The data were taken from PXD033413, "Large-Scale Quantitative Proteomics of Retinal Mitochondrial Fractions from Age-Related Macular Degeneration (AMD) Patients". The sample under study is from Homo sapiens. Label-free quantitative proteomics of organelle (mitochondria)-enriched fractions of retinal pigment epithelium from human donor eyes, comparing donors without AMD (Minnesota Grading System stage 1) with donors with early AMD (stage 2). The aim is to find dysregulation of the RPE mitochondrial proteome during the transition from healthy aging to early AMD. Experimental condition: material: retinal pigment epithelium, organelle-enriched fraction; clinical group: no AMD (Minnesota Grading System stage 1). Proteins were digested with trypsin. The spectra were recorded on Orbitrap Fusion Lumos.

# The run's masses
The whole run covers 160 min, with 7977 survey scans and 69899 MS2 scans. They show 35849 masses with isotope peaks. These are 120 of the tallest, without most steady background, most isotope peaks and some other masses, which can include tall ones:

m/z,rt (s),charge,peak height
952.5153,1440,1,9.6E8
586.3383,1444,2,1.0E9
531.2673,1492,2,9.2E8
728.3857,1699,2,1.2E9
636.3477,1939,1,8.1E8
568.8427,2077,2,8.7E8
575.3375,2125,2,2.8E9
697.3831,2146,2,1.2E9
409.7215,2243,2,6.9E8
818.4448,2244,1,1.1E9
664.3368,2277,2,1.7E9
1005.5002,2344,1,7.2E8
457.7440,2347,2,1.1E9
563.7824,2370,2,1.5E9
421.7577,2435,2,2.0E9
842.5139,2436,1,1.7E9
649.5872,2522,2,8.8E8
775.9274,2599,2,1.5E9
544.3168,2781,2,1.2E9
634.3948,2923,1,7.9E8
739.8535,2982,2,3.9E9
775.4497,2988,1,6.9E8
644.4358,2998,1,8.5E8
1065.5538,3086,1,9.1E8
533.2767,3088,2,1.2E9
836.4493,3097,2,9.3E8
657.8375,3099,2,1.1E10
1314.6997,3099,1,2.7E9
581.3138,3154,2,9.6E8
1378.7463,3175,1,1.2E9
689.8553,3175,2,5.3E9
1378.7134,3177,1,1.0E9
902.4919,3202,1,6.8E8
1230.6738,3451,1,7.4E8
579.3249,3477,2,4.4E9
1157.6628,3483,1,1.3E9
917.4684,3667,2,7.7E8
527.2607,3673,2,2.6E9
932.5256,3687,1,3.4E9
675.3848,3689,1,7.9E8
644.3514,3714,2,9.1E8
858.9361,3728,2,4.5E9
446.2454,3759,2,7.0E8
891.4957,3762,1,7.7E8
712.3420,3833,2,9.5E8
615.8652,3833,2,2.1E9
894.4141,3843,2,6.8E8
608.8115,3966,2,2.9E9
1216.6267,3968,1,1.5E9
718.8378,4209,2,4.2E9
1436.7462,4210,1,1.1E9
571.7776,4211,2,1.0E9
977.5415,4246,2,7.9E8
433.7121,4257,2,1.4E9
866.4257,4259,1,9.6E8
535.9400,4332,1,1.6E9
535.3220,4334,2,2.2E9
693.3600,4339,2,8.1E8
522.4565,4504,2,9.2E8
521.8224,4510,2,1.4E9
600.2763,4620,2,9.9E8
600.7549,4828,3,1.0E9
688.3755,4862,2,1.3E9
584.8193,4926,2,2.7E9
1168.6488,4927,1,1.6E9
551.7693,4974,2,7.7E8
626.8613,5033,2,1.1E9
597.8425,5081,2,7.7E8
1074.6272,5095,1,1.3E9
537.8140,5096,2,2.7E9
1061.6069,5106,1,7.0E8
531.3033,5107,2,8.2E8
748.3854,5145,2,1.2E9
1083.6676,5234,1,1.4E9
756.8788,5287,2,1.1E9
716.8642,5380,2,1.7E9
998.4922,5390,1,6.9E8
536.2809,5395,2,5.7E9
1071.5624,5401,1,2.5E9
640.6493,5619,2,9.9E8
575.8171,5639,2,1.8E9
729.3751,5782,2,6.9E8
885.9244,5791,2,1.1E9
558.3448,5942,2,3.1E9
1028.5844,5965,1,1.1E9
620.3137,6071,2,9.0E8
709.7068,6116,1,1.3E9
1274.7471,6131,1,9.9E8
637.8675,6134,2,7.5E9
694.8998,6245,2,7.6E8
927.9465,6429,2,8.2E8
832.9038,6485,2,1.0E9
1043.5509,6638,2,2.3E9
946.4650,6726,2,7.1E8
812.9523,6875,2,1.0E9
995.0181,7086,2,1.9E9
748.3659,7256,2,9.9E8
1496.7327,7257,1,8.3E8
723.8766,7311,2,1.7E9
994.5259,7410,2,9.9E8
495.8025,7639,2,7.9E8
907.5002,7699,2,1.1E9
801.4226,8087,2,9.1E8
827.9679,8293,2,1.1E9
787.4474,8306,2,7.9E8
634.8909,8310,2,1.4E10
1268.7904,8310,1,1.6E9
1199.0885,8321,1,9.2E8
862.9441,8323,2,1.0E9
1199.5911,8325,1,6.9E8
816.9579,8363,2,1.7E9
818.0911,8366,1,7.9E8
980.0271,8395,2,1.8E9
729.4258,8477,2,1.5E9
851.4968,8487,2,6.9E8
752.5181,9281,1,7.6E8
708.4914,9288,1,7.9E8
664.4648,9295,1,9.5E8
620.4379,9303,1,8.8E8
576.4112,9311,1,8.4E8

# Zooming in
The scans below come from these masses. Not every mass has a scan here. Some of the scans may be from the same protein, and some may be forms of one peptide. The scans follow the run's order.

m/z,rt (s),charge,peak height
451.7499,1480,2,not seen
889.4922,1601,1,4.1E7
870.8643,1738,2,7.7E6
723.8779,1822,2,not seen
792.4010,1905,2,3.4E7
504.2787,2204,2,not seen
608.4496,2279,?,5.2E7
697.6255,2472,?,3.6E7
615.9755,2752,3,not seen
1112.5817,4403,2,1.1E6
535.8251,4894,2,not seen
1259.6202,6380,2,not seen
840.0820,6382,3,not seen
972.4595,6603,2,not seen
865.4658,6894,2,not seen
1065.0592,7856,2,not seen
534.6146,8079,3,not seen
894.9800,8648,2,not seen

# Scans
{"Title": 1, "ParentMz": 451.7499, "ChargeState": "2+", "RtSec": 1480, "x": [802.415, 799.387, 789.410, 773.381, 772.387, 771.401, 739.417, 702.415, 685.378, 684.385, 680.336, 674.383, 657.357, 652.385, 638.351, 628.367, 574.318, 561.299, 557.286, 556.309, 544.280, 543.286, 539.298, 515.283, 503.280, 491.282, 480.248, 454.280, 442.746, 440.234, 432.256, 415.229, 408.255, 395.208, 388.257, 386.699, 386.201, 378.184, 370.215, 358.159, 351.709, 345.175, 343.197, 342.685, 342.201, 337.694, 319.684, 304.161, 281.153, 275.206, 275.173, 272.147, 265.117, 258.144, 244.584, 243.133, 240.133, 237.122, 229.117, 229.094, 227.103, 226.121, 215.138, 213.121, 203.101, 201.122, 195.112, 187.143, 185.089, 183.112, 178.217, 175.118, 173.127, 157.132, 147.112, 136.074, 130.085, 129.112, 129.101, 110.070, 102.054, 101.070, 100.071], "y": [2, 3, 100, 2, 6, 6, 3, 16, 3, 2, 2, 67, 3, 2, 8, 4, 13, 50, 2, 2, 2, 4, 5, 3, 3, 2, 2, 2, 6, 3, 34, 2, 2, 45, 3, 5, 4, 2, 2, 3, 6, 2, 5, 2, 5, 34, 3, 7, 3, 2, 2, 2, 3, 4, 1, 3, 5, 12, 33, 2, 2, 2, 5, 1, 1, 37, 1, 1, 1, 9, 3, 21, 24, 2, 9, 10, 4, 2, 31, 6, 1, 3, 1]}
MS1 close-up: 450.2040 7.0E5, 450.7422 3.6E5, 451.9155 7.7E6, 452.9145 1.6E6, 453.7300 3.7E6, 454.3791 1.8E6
Annotation: 175.12 (y1+), 304.16 (y2+), 432.26 (y3+), 561.30 (y4+), 281.15 (y4++), 674.38 (y5+), 337.69 (y5++), 789.41 (y6+), 395.21 (y6++), 229.12 (b2+), 342.20 (b3+), 415.23 (y3-NH3+), 543.29 (y4-H2O+), 272.15 (y4-H2O++), 657.36 (y5-NH3+), 771.40 (y6-H2O+), 772.39 (y6-NH3+), 386.20 (y6-H2O++), 386.70 (y6-NH3++), 201.12 (a2+), 442.75 (prec-H2O++), 215.14 (internal-LE-CO), 240.13 (internal-EK-H2O), 243.13 (internal-LE), 258.14 (internal-EK), 358.16 (internal-DLE), 102.05 (Imm-E), 129.11 (Imm-R)
Hits:
  IDLEKER: 0.98
Protein: Ras-related protein Rab-21 (RAB21, Q9UL25)

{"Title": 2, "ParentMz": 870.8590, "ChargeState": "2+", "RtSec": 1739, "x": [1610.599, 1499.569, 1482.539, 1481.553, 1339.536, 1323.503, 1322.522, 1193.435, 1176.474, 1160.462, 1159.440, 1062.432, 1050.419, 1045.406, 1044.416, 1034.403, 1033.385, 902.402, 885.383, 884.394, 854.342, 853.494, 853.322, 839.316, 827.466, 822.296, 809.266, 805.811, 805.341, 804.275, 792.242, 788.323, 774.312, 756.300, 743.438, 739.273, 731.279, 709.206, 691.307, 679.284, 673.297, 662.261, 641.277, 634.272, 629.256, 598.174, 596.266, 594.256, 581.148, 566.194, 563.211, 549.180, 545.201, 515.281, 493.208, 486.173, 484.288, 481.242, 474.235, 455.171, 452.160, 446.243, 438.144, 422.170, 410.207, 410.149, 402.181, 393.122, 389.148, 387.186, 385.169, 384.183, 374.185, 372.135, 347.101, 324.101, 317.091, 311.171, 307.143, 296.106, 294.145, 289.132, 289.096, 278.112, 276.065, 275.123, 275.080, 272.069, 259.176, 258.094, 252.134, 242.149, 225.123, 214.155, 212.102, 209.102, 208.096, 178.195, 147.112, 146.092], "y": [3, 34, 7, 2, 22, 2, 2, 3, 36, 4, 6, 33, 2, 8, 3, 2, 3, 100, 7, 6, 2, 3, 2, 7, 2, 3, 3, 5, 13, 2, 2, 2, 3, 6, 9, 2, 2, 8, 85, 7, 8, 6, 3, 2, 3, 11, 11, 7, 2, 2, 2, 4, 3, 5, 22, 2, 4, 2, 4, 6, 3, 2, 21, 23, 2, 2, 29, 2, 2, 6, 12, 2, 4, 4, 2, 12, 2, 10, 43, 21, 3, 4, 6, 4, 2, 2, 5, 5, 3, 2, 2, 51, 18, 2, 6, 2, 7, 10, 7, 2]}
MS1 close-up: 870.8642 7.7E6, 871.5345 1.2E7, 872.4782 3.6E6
Annotation: none made
Hits: no peptide assigned

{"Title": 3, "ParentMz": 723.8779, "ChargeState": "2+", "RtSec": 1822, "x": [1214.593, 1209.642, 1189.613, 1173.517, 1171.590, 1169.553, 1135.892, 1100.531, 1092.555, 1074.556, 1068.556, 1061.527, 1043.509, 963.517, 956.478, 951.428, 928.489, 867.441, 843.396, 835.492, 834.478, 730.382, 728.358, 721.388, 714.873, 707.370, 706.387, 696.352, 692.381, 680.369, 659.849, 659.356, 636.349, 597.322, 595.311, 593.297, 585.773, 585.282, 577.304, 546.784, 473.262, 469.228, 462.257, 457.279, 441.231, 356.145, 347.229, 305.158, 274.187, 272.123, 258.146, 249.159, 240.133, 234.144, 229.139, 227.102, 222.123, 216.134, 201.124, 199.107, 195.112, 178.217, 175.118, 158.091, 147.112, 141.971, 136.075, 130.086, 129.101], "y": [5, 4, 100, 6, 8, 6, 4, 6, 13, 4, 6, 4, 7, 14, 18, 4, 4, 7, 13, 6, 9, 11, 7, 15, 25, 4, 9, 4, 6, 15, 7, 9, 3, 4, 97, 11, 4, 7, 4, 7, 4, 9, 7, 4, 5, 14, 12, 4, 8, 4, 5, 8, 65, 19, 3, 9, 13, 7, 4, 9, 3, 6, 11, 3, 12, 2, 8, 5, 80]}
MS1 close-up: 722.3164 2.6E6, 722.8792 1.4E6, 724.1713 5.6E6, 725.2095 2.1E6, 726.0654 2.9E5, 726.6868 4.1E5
Annotation: 147.11 (y1+), 234.14 (y2+), 347.23 (y3+), 462.26 (y4+), 593.30 (y5+), 721.39 (y6+), 834.48 (y7+), 963.52 (y8+), 1092.56 (y9+), 546.78 (y9++), 1189.61 (y10+), 595.31 (y10++), 659.36 (y11++), 258.15 (b2+), 1100.53 (b9+), 129.10 (y1-H2O+), 130.09 (y1-NH3+), 216.13 (y2-H2O+), 473.26 (y8-H2O++), 1074.56 (y9-H2O+), 1171.59 (y10-H2O+), 240.13 (b2-H2O+), 714.87 (prec-H2O++), 199.11 (internal-PE-CO), 201.12 (internal-IS), 227.10 (internal-PE), 356.15 (internal-PEE), 469.23 (internal-PEEI), 597.32 (internal-PEEIK)
Hits:
  EKPEEIKMDISK: 0.99
Protein: Integrin beta-8 (ITGB8, P26012)

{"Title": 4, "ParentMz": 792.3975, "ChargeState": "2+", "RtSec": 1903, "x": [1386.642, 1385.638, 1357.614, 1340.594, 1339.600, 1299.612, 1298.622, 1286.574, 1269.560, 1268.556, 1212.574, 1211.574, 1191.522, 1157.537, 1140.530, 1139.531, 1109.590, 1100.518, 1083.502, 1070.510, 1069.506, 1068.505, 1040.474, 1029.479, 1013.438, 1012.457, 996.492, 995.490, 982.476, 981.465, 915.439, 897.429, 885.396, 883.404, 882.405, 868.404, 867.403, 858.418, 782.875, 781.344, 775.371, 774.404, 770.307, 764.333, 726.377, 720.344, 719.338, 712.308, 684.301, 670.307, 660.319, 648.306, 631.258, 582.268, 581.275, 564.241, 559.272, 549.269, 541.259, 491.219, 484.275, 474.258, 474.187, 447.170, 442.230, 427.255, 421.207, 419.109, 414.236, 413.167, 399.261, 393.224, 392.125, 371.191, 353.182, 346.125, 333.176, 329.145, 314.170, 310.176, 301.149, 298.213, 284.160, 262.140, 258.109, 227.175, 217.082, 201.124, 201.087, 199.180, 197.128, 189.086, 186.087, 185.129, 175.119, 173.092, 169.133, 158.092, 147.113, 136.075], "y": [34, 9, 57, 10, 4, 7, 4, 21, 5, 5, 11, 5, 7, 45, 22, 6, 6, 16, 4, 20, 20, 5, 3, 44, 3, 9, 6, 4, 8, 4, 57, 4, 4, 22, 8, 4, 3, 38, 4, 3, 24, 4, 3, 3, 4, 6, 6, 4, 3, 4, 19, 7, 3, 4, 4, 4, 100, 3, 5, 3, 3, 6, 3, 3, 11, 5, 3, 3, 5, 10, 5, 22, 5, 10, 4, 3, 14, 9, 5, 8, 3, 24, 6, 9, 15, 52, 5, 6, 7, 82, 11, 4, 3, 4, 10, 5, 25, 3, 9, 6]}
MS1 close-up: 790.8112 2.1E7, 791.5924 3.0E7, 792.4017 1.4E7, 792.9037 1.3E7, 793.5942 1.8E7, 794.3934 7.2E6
Annotation: 147.11 (y1+), 262.14 (y2+), 333.18 (y3+), 559.27 (y5+), 660.32 (y6+), 858.42 (y8+), 915.44 (y9+), 1029.48 (y10+), 1100.52 (y11+), 1157.54 (y12+), 1286.57 (y13+), 1357.61 (y14+), 227.18 (b2+), 298.21 (b3+), 427.26 (b4+), 484.28 (b5+), 726.38 (b8+), 541.26 (y5-H2O+), 897.43 (y9-H2O+), 1012.46 (y10-NH3+), 1083.50 (y11-NH3+), 1139.53 (y12-H2O+), 1269.56 (y13-NH3+), 1339.60 (y14-H2O+), 1340.59 (y14-NH3+), 670.31 (y14-H2O++), 199.18 (a2+), 399.26 (a4+), 158.09 (internal-AN-CO), 173.09 (internal-AE-CO), 185.13 (internal-IA), 186.09 (internal-AN), 201.09 (internal-AE), 258.11 (internal-AEG), 314.17 (internal-IAE), 329.15 (internal-AEGA), 371.19 (internal-IAEG), 413.17 (internal-PEAD)
Hits:
  IIAEGANGPTTPEADK: 0.99
Protein: Glutamate dehydrogenase 1, mitochondrial (GLUD1, P00367) (or a close relative)

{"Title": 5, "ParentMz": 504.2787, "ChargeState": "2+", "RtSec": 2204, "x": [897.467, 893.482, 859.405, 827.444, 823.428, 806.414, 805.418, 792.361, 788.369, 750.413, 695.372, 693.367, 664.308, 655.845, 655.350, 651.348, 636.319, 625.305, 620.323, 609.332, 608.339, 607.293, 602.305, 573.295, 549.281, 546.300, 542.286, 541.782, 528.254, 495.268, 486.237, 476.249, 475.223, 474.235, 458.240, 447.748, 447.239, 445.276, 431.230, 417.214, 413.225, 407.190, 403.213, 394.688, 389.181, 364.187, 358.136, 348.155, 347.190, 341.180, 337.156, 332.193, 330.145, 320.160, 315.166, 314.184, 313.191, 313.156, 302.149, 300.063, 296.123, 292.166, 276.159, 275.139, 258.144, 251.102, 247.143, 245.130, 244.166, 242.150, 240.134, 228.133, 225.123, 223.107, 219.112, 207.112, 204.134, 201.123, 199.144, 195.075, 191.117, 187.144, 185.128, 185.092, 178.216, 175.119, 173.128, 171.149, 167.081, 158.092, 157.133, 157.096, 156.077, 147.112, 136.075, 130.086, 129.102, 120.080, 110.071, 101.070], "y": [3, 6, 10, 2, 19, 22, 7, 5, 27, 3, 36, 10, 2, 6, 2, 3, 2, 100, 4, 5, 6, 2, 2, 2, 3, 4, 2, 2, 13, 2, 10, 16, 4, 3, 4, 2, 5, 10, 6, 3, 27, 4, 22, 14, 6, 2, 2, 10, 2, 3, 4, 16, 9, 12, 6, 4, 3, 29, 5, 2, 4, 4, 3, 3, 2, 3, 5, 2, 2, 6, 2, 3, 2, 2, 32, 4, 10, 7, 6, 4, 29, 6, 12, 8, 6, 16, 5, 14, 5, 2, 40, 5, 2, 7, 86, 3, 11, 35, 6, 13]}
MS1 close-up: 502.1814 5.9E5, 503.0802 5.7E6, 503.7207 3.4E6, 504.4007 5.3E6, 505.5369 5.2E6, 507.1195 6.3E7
Annotation: 147.11 (y1+), 204.13 (y2+), 332.19 (y3+), 445.28 (y4+), 608.34 (y5+), 695.37 (y6+), 823.43 (y7+), 185.13 (b2+), 129.10 (y1-H2O+), 130.09 (y1-NH3+), 314.18 (y3-H2O+), 315.17 (y3-NH3+), 805.42 (y7-H2O+), 403.21 (y7-H2O++), 157.13 (a2+), 495.27 (prec-H2O++), 364.19 (internal-SYI), 101.07 (Imm-Q), 136.08 (Imm-Y)
Hits:
  ALQSYIQGK: 0.99
Protein: Peroxisomal membrane protein 4 (PXMP4, Q9Y6I8)

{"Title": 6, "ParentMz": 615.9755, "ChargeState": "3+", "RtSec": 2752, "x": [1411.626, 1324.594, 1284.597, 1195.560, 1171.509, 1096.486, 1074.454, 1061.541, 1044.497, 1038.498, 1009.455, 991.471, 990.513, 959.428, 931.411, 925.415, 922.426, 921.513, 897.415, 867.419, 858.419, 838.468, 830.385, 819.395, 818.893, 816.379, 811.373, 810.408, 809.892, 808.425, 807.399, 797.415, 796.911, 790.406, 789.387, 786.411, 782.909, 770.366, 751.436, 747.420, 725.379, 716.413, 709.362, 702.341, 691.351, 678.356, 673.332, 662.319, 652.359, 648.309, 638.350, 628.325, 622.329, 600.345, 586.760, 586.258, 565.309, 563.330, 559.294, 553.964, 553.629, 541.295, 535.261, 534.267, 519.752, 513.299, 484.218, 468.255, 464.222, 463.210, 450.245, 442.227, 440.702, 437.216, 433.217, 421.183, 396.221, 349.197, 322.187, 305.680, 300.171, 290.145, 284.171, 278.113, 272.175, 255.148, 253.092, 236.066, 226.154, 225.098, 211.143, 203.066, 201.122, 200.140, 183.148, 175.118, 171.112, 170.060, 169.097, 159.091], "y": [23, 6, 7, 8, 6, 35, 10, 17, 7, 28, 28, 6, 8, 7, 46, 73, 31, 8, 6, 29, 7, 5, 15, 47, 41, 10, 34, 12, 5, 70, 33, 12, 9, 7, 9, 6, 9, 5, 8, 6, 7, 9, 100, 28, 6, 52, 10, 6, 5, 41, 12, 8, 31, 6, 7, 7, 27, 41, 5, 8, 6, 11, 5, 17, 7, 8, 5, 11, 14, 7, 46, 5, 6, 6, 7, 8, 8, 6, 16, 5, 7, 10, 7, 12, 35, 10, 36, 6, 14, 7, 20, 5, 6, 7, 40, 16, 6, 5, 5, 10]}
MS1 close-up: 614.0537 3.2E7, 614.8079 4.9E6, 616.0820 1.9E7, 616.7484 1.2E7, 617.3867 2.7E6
Annotation: 284.17 (y2+), 468.26 (y4+), 565.31 (y5+), 622.33 (y6+), 709.36 (y7+), 808.43 (y8+), 921.51 (y9+), 797.42 (y15++), 253.09 (b2+), 421.18 (b4+), 534.27 (b5+), 648.31 (b6+), 811.37 (b7+), 925.42 (b8+), 463.21 (b8++), 1038.50 (b9+), 519.75 (b9++), 450.25 (y4-H2O+), 691.35 (y7-H2O+), 225.10 (a2+), 897.42 (a8+), 396.22 (internal-PALN), 673.33 (internal-PALNYN)
Hits:
  DHPALNYNIVSGPPSHK: 0.99
Protein: Serine palmitoyltransferase 1 (SPTLC1, O15269)
Probably co-isolated: LPPKSEVSSDEDIQFR (3+, m/z 616.31): 175.12 (y1+), 211.14 (b2+), 322.19 (y2+), 563.33 (y4+), 678.36 (y5+), 751.44 (b7+), 807.40 (y6+), 838.47 (b8+), 922.43 (y7+), 1009.46 (y8+), 1096.49 (y9+), 1195.56 (y10+), 1284.60 (b12+), 1324.59 (y11+), 1411.63 (y12+)

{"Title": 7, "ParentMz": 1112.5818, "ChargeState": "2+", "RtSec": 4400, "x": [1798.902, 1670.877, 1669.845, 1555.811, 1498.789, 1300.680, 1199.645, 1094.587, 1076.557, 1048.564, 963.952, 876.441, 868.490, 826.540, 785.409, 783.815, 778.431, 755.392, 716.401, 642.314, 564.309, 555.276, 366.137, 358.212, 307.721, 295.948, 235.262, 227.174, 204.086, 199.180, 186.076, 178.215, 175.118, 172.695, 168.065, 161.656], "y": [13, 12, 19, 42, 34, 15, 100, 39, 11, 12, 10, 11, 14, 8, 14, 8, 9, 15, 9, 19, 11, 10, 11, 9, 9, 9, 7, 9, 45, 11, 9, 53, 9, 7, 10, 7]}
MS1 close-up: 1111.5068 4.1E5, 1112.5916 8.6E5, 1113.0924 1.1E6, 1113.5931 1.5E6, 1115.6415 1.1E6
Annotation: 175.12 (y1+), 564.31 (y4+), 1199.65 (y10+), 1300.68 (y11+), 1498.79 (y13+), 1555.81 (y14+), 1669.85 (y15+), 227.17 (b2+), 199.18 (a2+)
Hits:
  IIAEGANGPTTPEAD(-h2o)KIFLER: 0.30
  IIAEGANGPTTPE(-h2o)ADKIFLER: 0.05
  something unlisted: 0.65
Positional isomers that this scan does not fully resolve.
Protein: Glutamate dehydrogenase 1, mitochondrial (GLUD1, P00367) (or a close relative), if the peptide is right

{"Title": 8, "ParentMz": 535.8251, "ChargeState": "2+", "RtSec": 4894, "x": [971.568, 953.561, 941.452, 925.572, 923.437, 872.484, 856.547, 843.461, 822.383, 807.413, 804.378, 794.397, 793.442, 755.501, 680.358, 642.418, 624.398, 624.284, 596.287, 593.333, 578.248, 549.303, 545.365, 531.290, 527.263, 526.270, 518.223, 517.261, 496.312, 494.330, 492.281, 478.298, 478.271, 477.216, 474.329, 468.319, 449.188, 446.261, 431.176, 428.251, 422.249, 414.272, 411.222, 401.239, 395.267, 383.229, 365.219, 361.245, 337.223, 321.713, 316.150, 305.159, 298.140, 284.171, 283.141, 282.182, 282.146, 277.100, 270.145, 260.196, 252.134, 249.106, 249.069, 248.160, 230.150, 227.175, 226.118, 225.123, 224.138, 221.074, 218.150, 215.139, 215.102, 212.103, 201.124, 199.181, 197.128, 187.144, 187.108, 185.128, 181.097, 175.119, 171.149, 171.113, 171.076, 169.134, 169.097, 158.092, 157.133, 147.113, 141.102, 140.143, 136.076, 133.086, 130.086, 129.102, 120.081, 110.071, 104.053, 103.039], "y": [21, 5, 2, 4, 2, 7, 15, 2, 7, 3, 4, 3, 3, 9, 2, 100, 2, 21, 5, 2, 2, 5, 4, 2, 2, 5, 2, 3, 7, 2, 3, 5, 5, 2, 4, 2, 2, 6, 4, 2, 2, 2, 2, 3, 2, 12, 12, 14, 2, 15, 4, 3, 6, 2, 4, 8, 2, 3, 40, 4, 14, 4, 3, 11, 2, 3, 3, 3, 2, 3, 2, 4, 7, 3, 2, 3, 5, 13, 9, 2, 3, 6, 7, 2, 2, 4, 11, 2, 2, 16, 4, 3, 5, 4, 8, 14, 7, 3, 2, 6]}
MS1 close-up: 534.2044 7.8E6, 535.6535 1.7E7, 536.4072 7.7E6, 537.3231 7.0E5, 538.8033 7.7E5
Annotation: 147.11 (y1+), 260.20 (y2+), 361.25 (y3+), 474.33 (y4+), 545.37 (y5+), 642.42 (y6+), 321.71 (y6++), 755.50 (y7+), 856.55 (y8+), 971.57 (y9+), 215.10 (b2+), 316.15 (b3+), 129.10 (y1-H2O+), 130.09 (y1-NH3+), 953.56 (y9-H2O+), 298.14 (b3-H2O+), 411.22 (b4-H2O+), 793.44 (b8-H2O+), 187.11 (a2+), 282.18 (internal-LPA), 383.23 (internal-TLPA), 395.27 (internal-LPAI), 496.31 (internal-PAITL)
Hits:
  VS(fo)TLPAITLK: 0.85
  something unlisted: 0.15
Protein: Cathepsin D (CTSD, P07339)

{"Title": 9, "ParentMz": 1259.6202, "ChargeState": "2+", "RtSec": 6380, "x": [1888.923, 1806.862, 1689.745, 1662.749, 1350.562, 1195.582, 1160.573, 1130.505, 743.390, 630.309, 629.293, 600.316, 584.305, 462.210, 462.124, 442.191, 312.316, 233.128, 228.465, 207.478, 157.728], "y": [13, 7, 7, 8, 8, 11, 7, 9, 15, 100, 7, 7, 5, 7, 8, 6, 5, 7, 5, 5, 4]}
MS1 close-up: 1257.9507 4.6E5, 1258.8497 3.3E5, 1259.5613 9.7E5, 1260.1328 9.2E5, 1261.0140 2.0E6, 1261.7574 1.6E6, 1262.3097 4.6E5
Annotation: 462.21 (y4+), 630.31 (y6+), 743.39 (y7+), 1662.75 (b15+), 1888.92 (b17+), 629.29 (b6-NH3+), 462.12 (internal-ADC(cam)D)
Hits:
  AKPYEGSILEADC(cam)DILIPAAS(fo)EK: 0.35
  something unlisted: 0.65
Protein: Glutamate dehydrogenase 1, mitochondrial (GLUD1, P00367), if the peptide is right

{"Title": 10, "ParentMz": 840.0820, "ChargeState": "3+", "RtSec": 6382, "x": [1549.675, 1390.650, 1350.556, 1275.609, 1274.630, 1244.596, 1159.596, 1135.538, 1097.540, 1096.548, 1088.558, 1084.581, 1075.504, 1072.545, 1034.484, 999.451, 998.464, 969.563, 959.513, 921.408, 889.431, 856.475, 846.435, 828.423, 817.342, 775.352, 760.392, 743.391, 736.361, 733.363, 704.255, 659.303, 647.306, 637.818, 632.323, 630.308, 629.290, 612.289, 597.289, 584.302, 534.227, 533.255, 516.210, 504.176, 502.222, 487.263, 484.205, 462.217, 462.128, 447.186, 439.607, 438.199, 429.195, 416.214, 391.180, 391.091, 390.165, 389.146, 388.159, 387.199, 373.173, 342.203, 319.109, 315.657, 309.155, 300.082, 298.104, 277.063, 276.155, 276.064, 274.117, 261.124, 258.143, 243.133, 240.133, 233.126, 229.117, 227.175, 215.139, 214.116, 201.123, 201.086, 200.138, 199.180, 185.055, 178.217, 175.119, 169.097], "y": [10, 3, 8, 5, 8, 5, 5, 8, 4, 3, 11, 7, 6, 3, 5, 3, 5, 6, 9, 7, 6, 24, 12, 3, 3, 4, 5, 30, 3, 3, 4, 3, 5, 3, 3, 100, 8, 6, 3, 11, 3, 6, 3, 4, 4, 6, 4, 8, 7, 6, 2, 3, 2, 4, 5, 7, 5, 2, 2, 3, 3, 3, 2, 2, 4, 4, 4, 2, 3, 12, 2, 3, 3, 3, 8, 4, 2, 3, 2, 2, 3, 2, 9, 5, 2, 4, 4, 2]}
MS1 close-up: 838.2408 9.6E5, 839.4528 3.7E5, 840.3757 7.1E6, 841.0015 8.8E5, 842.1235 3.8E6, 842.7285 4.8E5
Annotation: 276.16 (y2+), 391.18 (y3+), 462.22 (y4+), 533.26 (y5+), 630.31 (y6+), 315.66 (y6++), 743.39 (y7+), 856.48 (y8+), 969.56 (y9+), 1084.58 (y10+), 200.14 (b2+), 846.44 (b8+), 959.51 (b9+), 1088.56 (b10+), 1159.60 (b11+), 1274.63 (b12+), 637.82 (b12++), 1549.68 (b14+), 775.35 (b14++), 258.14 (y2-H2O+), 373.17 (y3-H2O+), 612.29 (y6-H2O+), 629.29 (b6-NH3+), 828.42 (b8-H2O+), 169.10 (internal-PA), 199.18 (internal-IL-CO), 201.09 (internal-EA), 201.12 (internal-SI), 215.14 (internal-LE-CO), 227.18 (internal-IL), 229.12 (internal-DI), 233.13 (internal-PY-CO), 240.13 (internal-PAA), 243.13 (internal-LE), 261.12 (internal-PY), 276.06 (internal-DC(cam)), 342.20 (internal-DIL), 389.15 (internal-C(cam)DI), 390.17 (internal-PYE), 391.09 (internal-DC(cam)D), 429.20 (internal-LEAD), 447.19 (internal-PYEG), 462.13 (internal-ADC(cam)D), 484.21 (internal-PAAS(fo)E), 504.18 (internal-DC(cam)DI), 647.31 (internal-PYEGSI)
Hits:
  AKPYEGSILEADC(cam)DILIPAAS(fo)EK: 0.90
Protein: Glutamate dehydrogenase 1, mitochondrial (GLUD1, P00367)

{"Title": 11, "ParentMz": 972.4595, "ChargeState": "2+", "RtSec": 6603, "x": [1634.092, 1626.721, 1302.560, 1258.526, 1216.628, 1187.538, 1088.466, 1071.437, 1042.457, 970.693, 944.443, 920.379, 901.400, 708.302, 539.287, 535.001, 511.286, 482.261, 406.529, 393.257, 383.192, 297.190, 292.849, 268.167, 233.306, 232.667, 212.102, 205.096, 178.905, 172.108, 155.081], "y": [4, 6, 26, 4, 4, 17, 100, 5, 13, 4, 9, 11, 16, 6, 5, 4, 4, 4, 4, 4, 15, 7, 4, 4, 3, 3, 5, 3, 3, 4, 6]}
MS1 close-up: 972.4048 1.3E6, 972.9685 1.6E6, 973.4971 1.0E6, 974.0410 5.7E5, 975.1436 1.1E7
Annotation: 708.30 (y6+), 920.38 (y8+), 1088.47 (y10+), 1187.54 (y11+), 1302.56 (y12+), 1626.72 (y16+), 205.10 (b2+), 1071.44 (y10-NH3+), 155.08 (internal-GP), 212.10 (internal-GPG), 268.17 (internal-IGP), 383.19 (internal-PGID), 482.26 (internal-PGIDV)
Hits:
  GFIGPGIDVPAPDMS(fo)TGER: 0.25
  GFIGPGIDVPAPDMST(fo)GER: 0.10
  something unlisted: 0.65
Positional isomers that this scan does not fully resolve.
Protein: Glutamate dehydrogenase 1, mitochondrial (GLUD1, P00367), if the peptide is right

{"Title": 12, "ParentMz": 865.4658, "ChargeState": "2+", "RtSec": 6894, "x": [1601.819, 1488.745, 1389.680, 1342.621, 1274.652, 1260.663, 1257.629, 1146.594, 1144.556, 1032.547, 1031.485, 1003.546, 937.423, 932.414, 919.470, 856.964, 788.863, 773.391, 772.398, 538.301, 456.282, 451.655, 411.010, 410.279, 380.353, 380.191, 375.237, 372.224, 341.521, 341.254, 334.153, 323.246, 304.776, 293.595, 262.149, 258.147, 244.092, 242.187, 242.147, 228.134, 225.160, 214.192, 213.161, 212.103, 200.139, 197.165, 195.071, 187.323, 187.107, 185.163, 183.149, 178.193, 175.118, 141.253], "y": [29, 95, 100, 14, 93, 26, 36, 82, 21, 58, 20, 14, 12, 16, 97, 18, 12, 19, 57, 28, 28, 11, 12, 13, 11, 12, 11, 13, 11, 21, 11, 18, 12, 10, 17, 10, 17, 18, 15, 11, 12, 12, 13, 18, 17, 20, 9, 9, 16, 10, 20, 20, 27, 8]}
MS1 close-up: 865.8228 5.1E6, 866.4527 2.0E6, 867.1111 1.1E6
Annotation: 175.12 (y1+), 262.15 (y2+), 375.24 (y3+), 538.30 (y4+), 772.40 (y6+), 919.47 (y7+), 1032.55 (y8+), 1146.59 (y9+), 1274.65 (y10+), 1389.68 (y11+), 1488.75 (y12+), 1601.82 (y13+), 242.19 (b2+), 341.25 (b3+), 456.28 (b4+), 1257.63 (y10-NH3+), 225.16 (b2-NH3+), 323.25 (b3-H2O+), 214.19 (a2+), 856.96 (prec-NH3++), 185.16 (internal-LV-CO), 200.14 (internal-NI-CO), 213.16 (internal-LV), 228.13 (internal-NI), 244.09 (internal-DQ)
Hits:
  KLVDQNIFSFYLSR: 0.99
Protein: Cathepsin D (CTSD, P07339)

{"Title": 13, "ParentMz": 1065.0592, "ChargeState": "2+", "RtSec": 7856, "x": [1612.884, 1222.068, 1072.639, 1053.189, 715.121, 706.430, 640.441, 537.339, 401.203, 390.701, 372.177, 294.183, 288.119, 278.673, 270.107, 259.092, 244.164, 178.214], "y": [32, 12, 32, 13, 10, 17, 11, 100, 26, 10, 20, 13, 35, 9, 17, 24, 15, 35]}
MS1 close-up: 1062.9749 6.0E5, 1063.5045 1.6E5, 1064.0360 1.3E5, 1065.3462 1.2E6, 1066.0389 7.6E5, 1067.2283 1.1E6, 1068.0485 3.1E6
Annotation: 244.16 (y2+), 537.34 (y5+), 1072.64 (y10+), 259.09 (b2+), 372.18 (b3+), 294.18 (internal-VPP)
Hits:
  EELIEEWQPEPLVPPVPK: 0.90
Protein: Serine palmitoyltransferase 1 (SPTLC1, O15269)

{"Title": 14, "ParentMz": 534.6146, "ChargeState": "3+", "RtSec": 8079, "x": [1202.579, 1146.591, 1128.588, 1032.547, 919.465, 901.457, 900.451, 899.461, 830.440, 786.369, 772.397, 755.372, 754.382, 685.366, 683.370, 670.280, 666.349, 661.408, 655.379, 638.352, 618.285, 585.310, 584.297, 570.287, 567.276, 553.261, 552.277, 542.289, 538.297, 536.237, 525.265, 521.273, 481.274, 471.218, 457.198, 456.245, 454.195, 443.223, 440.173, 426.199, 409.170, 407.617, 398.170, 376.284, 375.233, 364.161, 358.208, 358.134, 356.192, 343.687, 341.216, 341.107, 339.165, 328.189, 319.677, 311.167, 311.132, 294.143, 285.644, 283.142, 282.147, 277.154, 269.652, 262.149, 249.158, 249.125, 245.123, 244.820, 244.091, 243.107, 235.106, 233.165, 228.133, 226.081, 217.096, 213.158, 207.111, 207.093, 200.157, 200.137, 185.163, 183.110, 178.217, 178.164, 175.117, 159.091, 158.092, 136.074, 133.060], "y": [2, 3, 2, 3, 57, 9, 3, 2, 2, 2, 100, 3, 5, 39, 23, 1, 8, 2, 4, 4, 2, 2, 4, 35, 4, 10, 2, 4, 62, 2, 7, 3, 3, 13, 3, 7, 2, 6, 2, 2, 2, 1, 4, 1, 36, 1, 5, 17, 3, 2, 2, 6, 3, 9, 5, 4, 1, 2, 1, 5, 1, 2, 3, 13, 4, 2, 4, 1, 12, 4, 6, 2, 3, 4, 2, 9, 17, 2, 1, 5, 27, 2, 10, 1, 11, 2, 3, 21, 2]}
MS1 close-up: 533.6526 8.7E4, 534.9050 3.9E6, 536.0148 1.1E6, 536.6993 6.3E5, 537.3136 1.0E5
Relative to scan 12, the neutral mass is about 128.10 Da lighter. Shared peaks include that scan's y1+, y2+, y3+, y4+, y6+, y7+, y8+ and y9+. Moved by the same mass: scan 12's b3+ to 213.16 (b2+ here), b4+ to 328.19 (b3+ here).
Annotation: 175.12 (y1+), 262.15 (y2+), 375.23 (y3+), 538.30 (y4+), 269.65 (y4++), 685.37 (y5+), 772.40 (y6+), 919.47 (y7+), 1032.55 (y8+), 1146.59 (y9+), 213.16 (b2+), 328.19 (b3+), 456.25 (b4+), 570.29 (b5+), 683.37 (b6+), 830.44 (b7+), 158.09 (y1-NH3+), 245.12 (y2-NH3+), 358.21 (y3-NH3+), 521.27 (y4-NH3+), 754.38 (y6-H2O+), 755.37 (y6-NH3+), 901.46 (y7-H2O+), 1128.59 (y9-H2O+), 552.28 (b5-H2O+), 553.26 (b5-NH3+), 666.35 (b6-NH3+), 899.46 (b8-H2O+), 900.45 (b8-NH3+), 185.16 (a2+), 542.29 (a5+), 655.38 (a6+), 200.14 (internal-NI-CO), 207.11 (internal-FS-CO), 217.10 (internal-FS-H2O), 228.13 (internal-NI), 235.11 (internal-FS), 243.11 (internal-QN), 244.09 (internal-DQ), 249.16 (internal-YL-CO), 277.15 (internal-YL), 356.19 (internal-QNI), 358.13 (internal-DQN), 398.17 (internal-SFY), 471.22 (internal-DQNI), 136.07 (Imm-Y)
Hits:
  LVDQNIFSFYLSR: 0.99
Protein: Cathepsin D (CTSD, P07339)

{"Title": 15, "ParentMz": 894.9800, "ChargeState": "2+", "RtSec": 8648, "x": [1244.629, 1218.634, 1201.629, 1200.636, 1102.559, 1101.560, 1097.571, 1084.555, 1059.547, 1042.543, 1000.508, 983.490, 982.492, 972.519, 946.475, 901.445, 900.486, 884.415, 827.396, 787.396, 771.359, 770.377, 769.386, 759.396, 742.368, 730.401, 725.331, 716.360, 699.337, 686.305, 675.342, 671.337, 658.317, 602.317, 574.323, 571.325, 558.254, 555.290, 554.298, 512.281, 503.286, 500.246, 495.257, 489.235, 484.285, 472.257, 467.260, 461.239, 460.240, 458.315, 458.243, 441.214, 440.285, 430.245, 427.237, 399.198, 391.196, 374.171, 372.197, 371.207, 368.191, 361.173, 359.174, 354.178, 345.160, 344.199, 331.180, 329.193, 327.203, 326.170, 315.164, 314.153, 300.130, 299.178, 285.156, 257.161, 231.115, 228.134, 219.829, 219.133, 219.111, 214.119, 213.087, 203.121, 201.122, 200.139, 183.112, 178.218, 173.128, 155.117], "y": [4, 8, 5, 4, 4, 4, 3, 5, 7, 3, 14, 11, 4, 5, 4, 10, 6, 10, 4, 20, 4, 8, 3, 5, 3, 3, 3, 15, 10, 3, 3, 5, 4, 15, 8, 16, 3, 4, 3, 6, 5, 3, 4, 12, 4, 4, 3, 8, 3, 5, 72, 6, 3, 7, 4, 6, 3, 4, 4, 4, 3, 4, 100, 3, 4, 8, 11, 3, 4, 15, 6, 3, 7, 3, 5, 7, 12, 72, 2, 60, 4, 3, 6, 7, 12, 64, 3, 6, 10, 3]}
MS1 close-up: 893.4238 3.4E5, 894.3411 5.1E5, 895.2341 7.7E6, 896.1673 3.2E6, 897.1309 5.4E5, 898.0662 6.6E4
Annotation: 219.13 (y2+), 503.29 (y6+), 730.40 (y8+), 1218.63 (y12+), 228.13 (b2+), 359.17 (b3+), 458.24 (b4+), 571.33 (b5+), 1059.55 (b9+), 201.12 (y2-H2O+), 441.21 (b4-NH3+), 554.30 (b5-NH3+), 200.14 (a2+), 331.18 (a3+), 430.25 (a4+), 203.12 (internal-MV-CO), 213.09 (internal-PD), 214.12 (internal-GGV), 231.12 (internal-MV), 285.16 (internal-AGGV), 300.13 (internal-NAGG), 315.16 (internal-GGVT), 326.17 (internal-IPD), 344.20 (internal-IMV), 391.20 (internal-YLN), 489.24 (internal-PDLY), 602.32 (internal-PDLYL), 716.36 (internal-PDLYLN)
Hits:
  NIMVIPDLYLNAGGVTV: 0.85
  something unlisted: 0.15
Protein: Glutamate dehydrogenase 1, mitochondrial (GLUD1, P00367)

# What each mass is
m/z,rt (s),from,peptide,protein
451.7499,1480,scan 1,IDLEKER,RAB21
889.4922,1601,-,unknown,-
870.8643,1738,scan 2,unknown,-
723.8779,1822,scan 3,EKPEEIKMDISK,ITGB8
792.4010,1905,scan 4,IIAEGANGPTTPEADK,GLUD1 (or a close relative)
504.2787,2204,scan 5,ALQSYIQGK,PXMP4
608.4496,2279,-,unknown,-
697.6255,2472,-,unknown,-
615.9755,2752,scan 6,DHPALNYNIVSGPPSHK,SPTLC1
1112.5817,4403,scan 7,IIAEGANGPTTPEAD(-h2o)KIFLER (only a guess),"GLUD1 (or a close relative), if the peptide is right"
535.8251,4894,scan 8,VS(fo)TLPAITLK,CTSD
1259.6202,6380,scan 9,AKPYEGSILEADC(cam)DILIPAAS(fo)EK (only a guess),"GLUD1, if the peptide is right"
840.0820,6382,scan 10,AKPYEGSILEADC(cam)DILIPAAS(fo)EK,GLUD1
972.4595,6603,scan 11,GFIGPGIDVPAPDMS(fo)TGER (only a guess),"GLUD1, if the peptide is right"
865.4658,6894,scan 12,KLVDQNIFSFYLSR,CTSD
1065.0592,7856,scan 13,EELIEEWQPEPLVPPVPK,SPTLC1
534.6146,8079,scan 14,LVDQNIFSFYLSR,CTSD
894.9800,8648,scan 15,NIMVIPDLYLNAGGVTV,GLUD1

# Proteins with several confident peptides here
- Scans 4, 10 and 15: 3 peptides of Glutamate dehydrogenase 1, mitochondrial (GLUD1, P00367). These scans cover residues 364-386, 400-415 and 421-437 of its 558 residues. 1 of the peptides could also come from a close relative. Scans 7, 9 and 11 may belong here too.
- Scans 6 and 13: 2 peptides of Serine palmitoyltransferase 1 (SPTLC1, O15269). These scans cover residues 58-92 of its 473 residues.
- Scans 8, 12 and 14: 3 peptides of Cathepsin D (CTSD, P07339). These scans cover residues 222-235 and 332-341 of its 412 residues.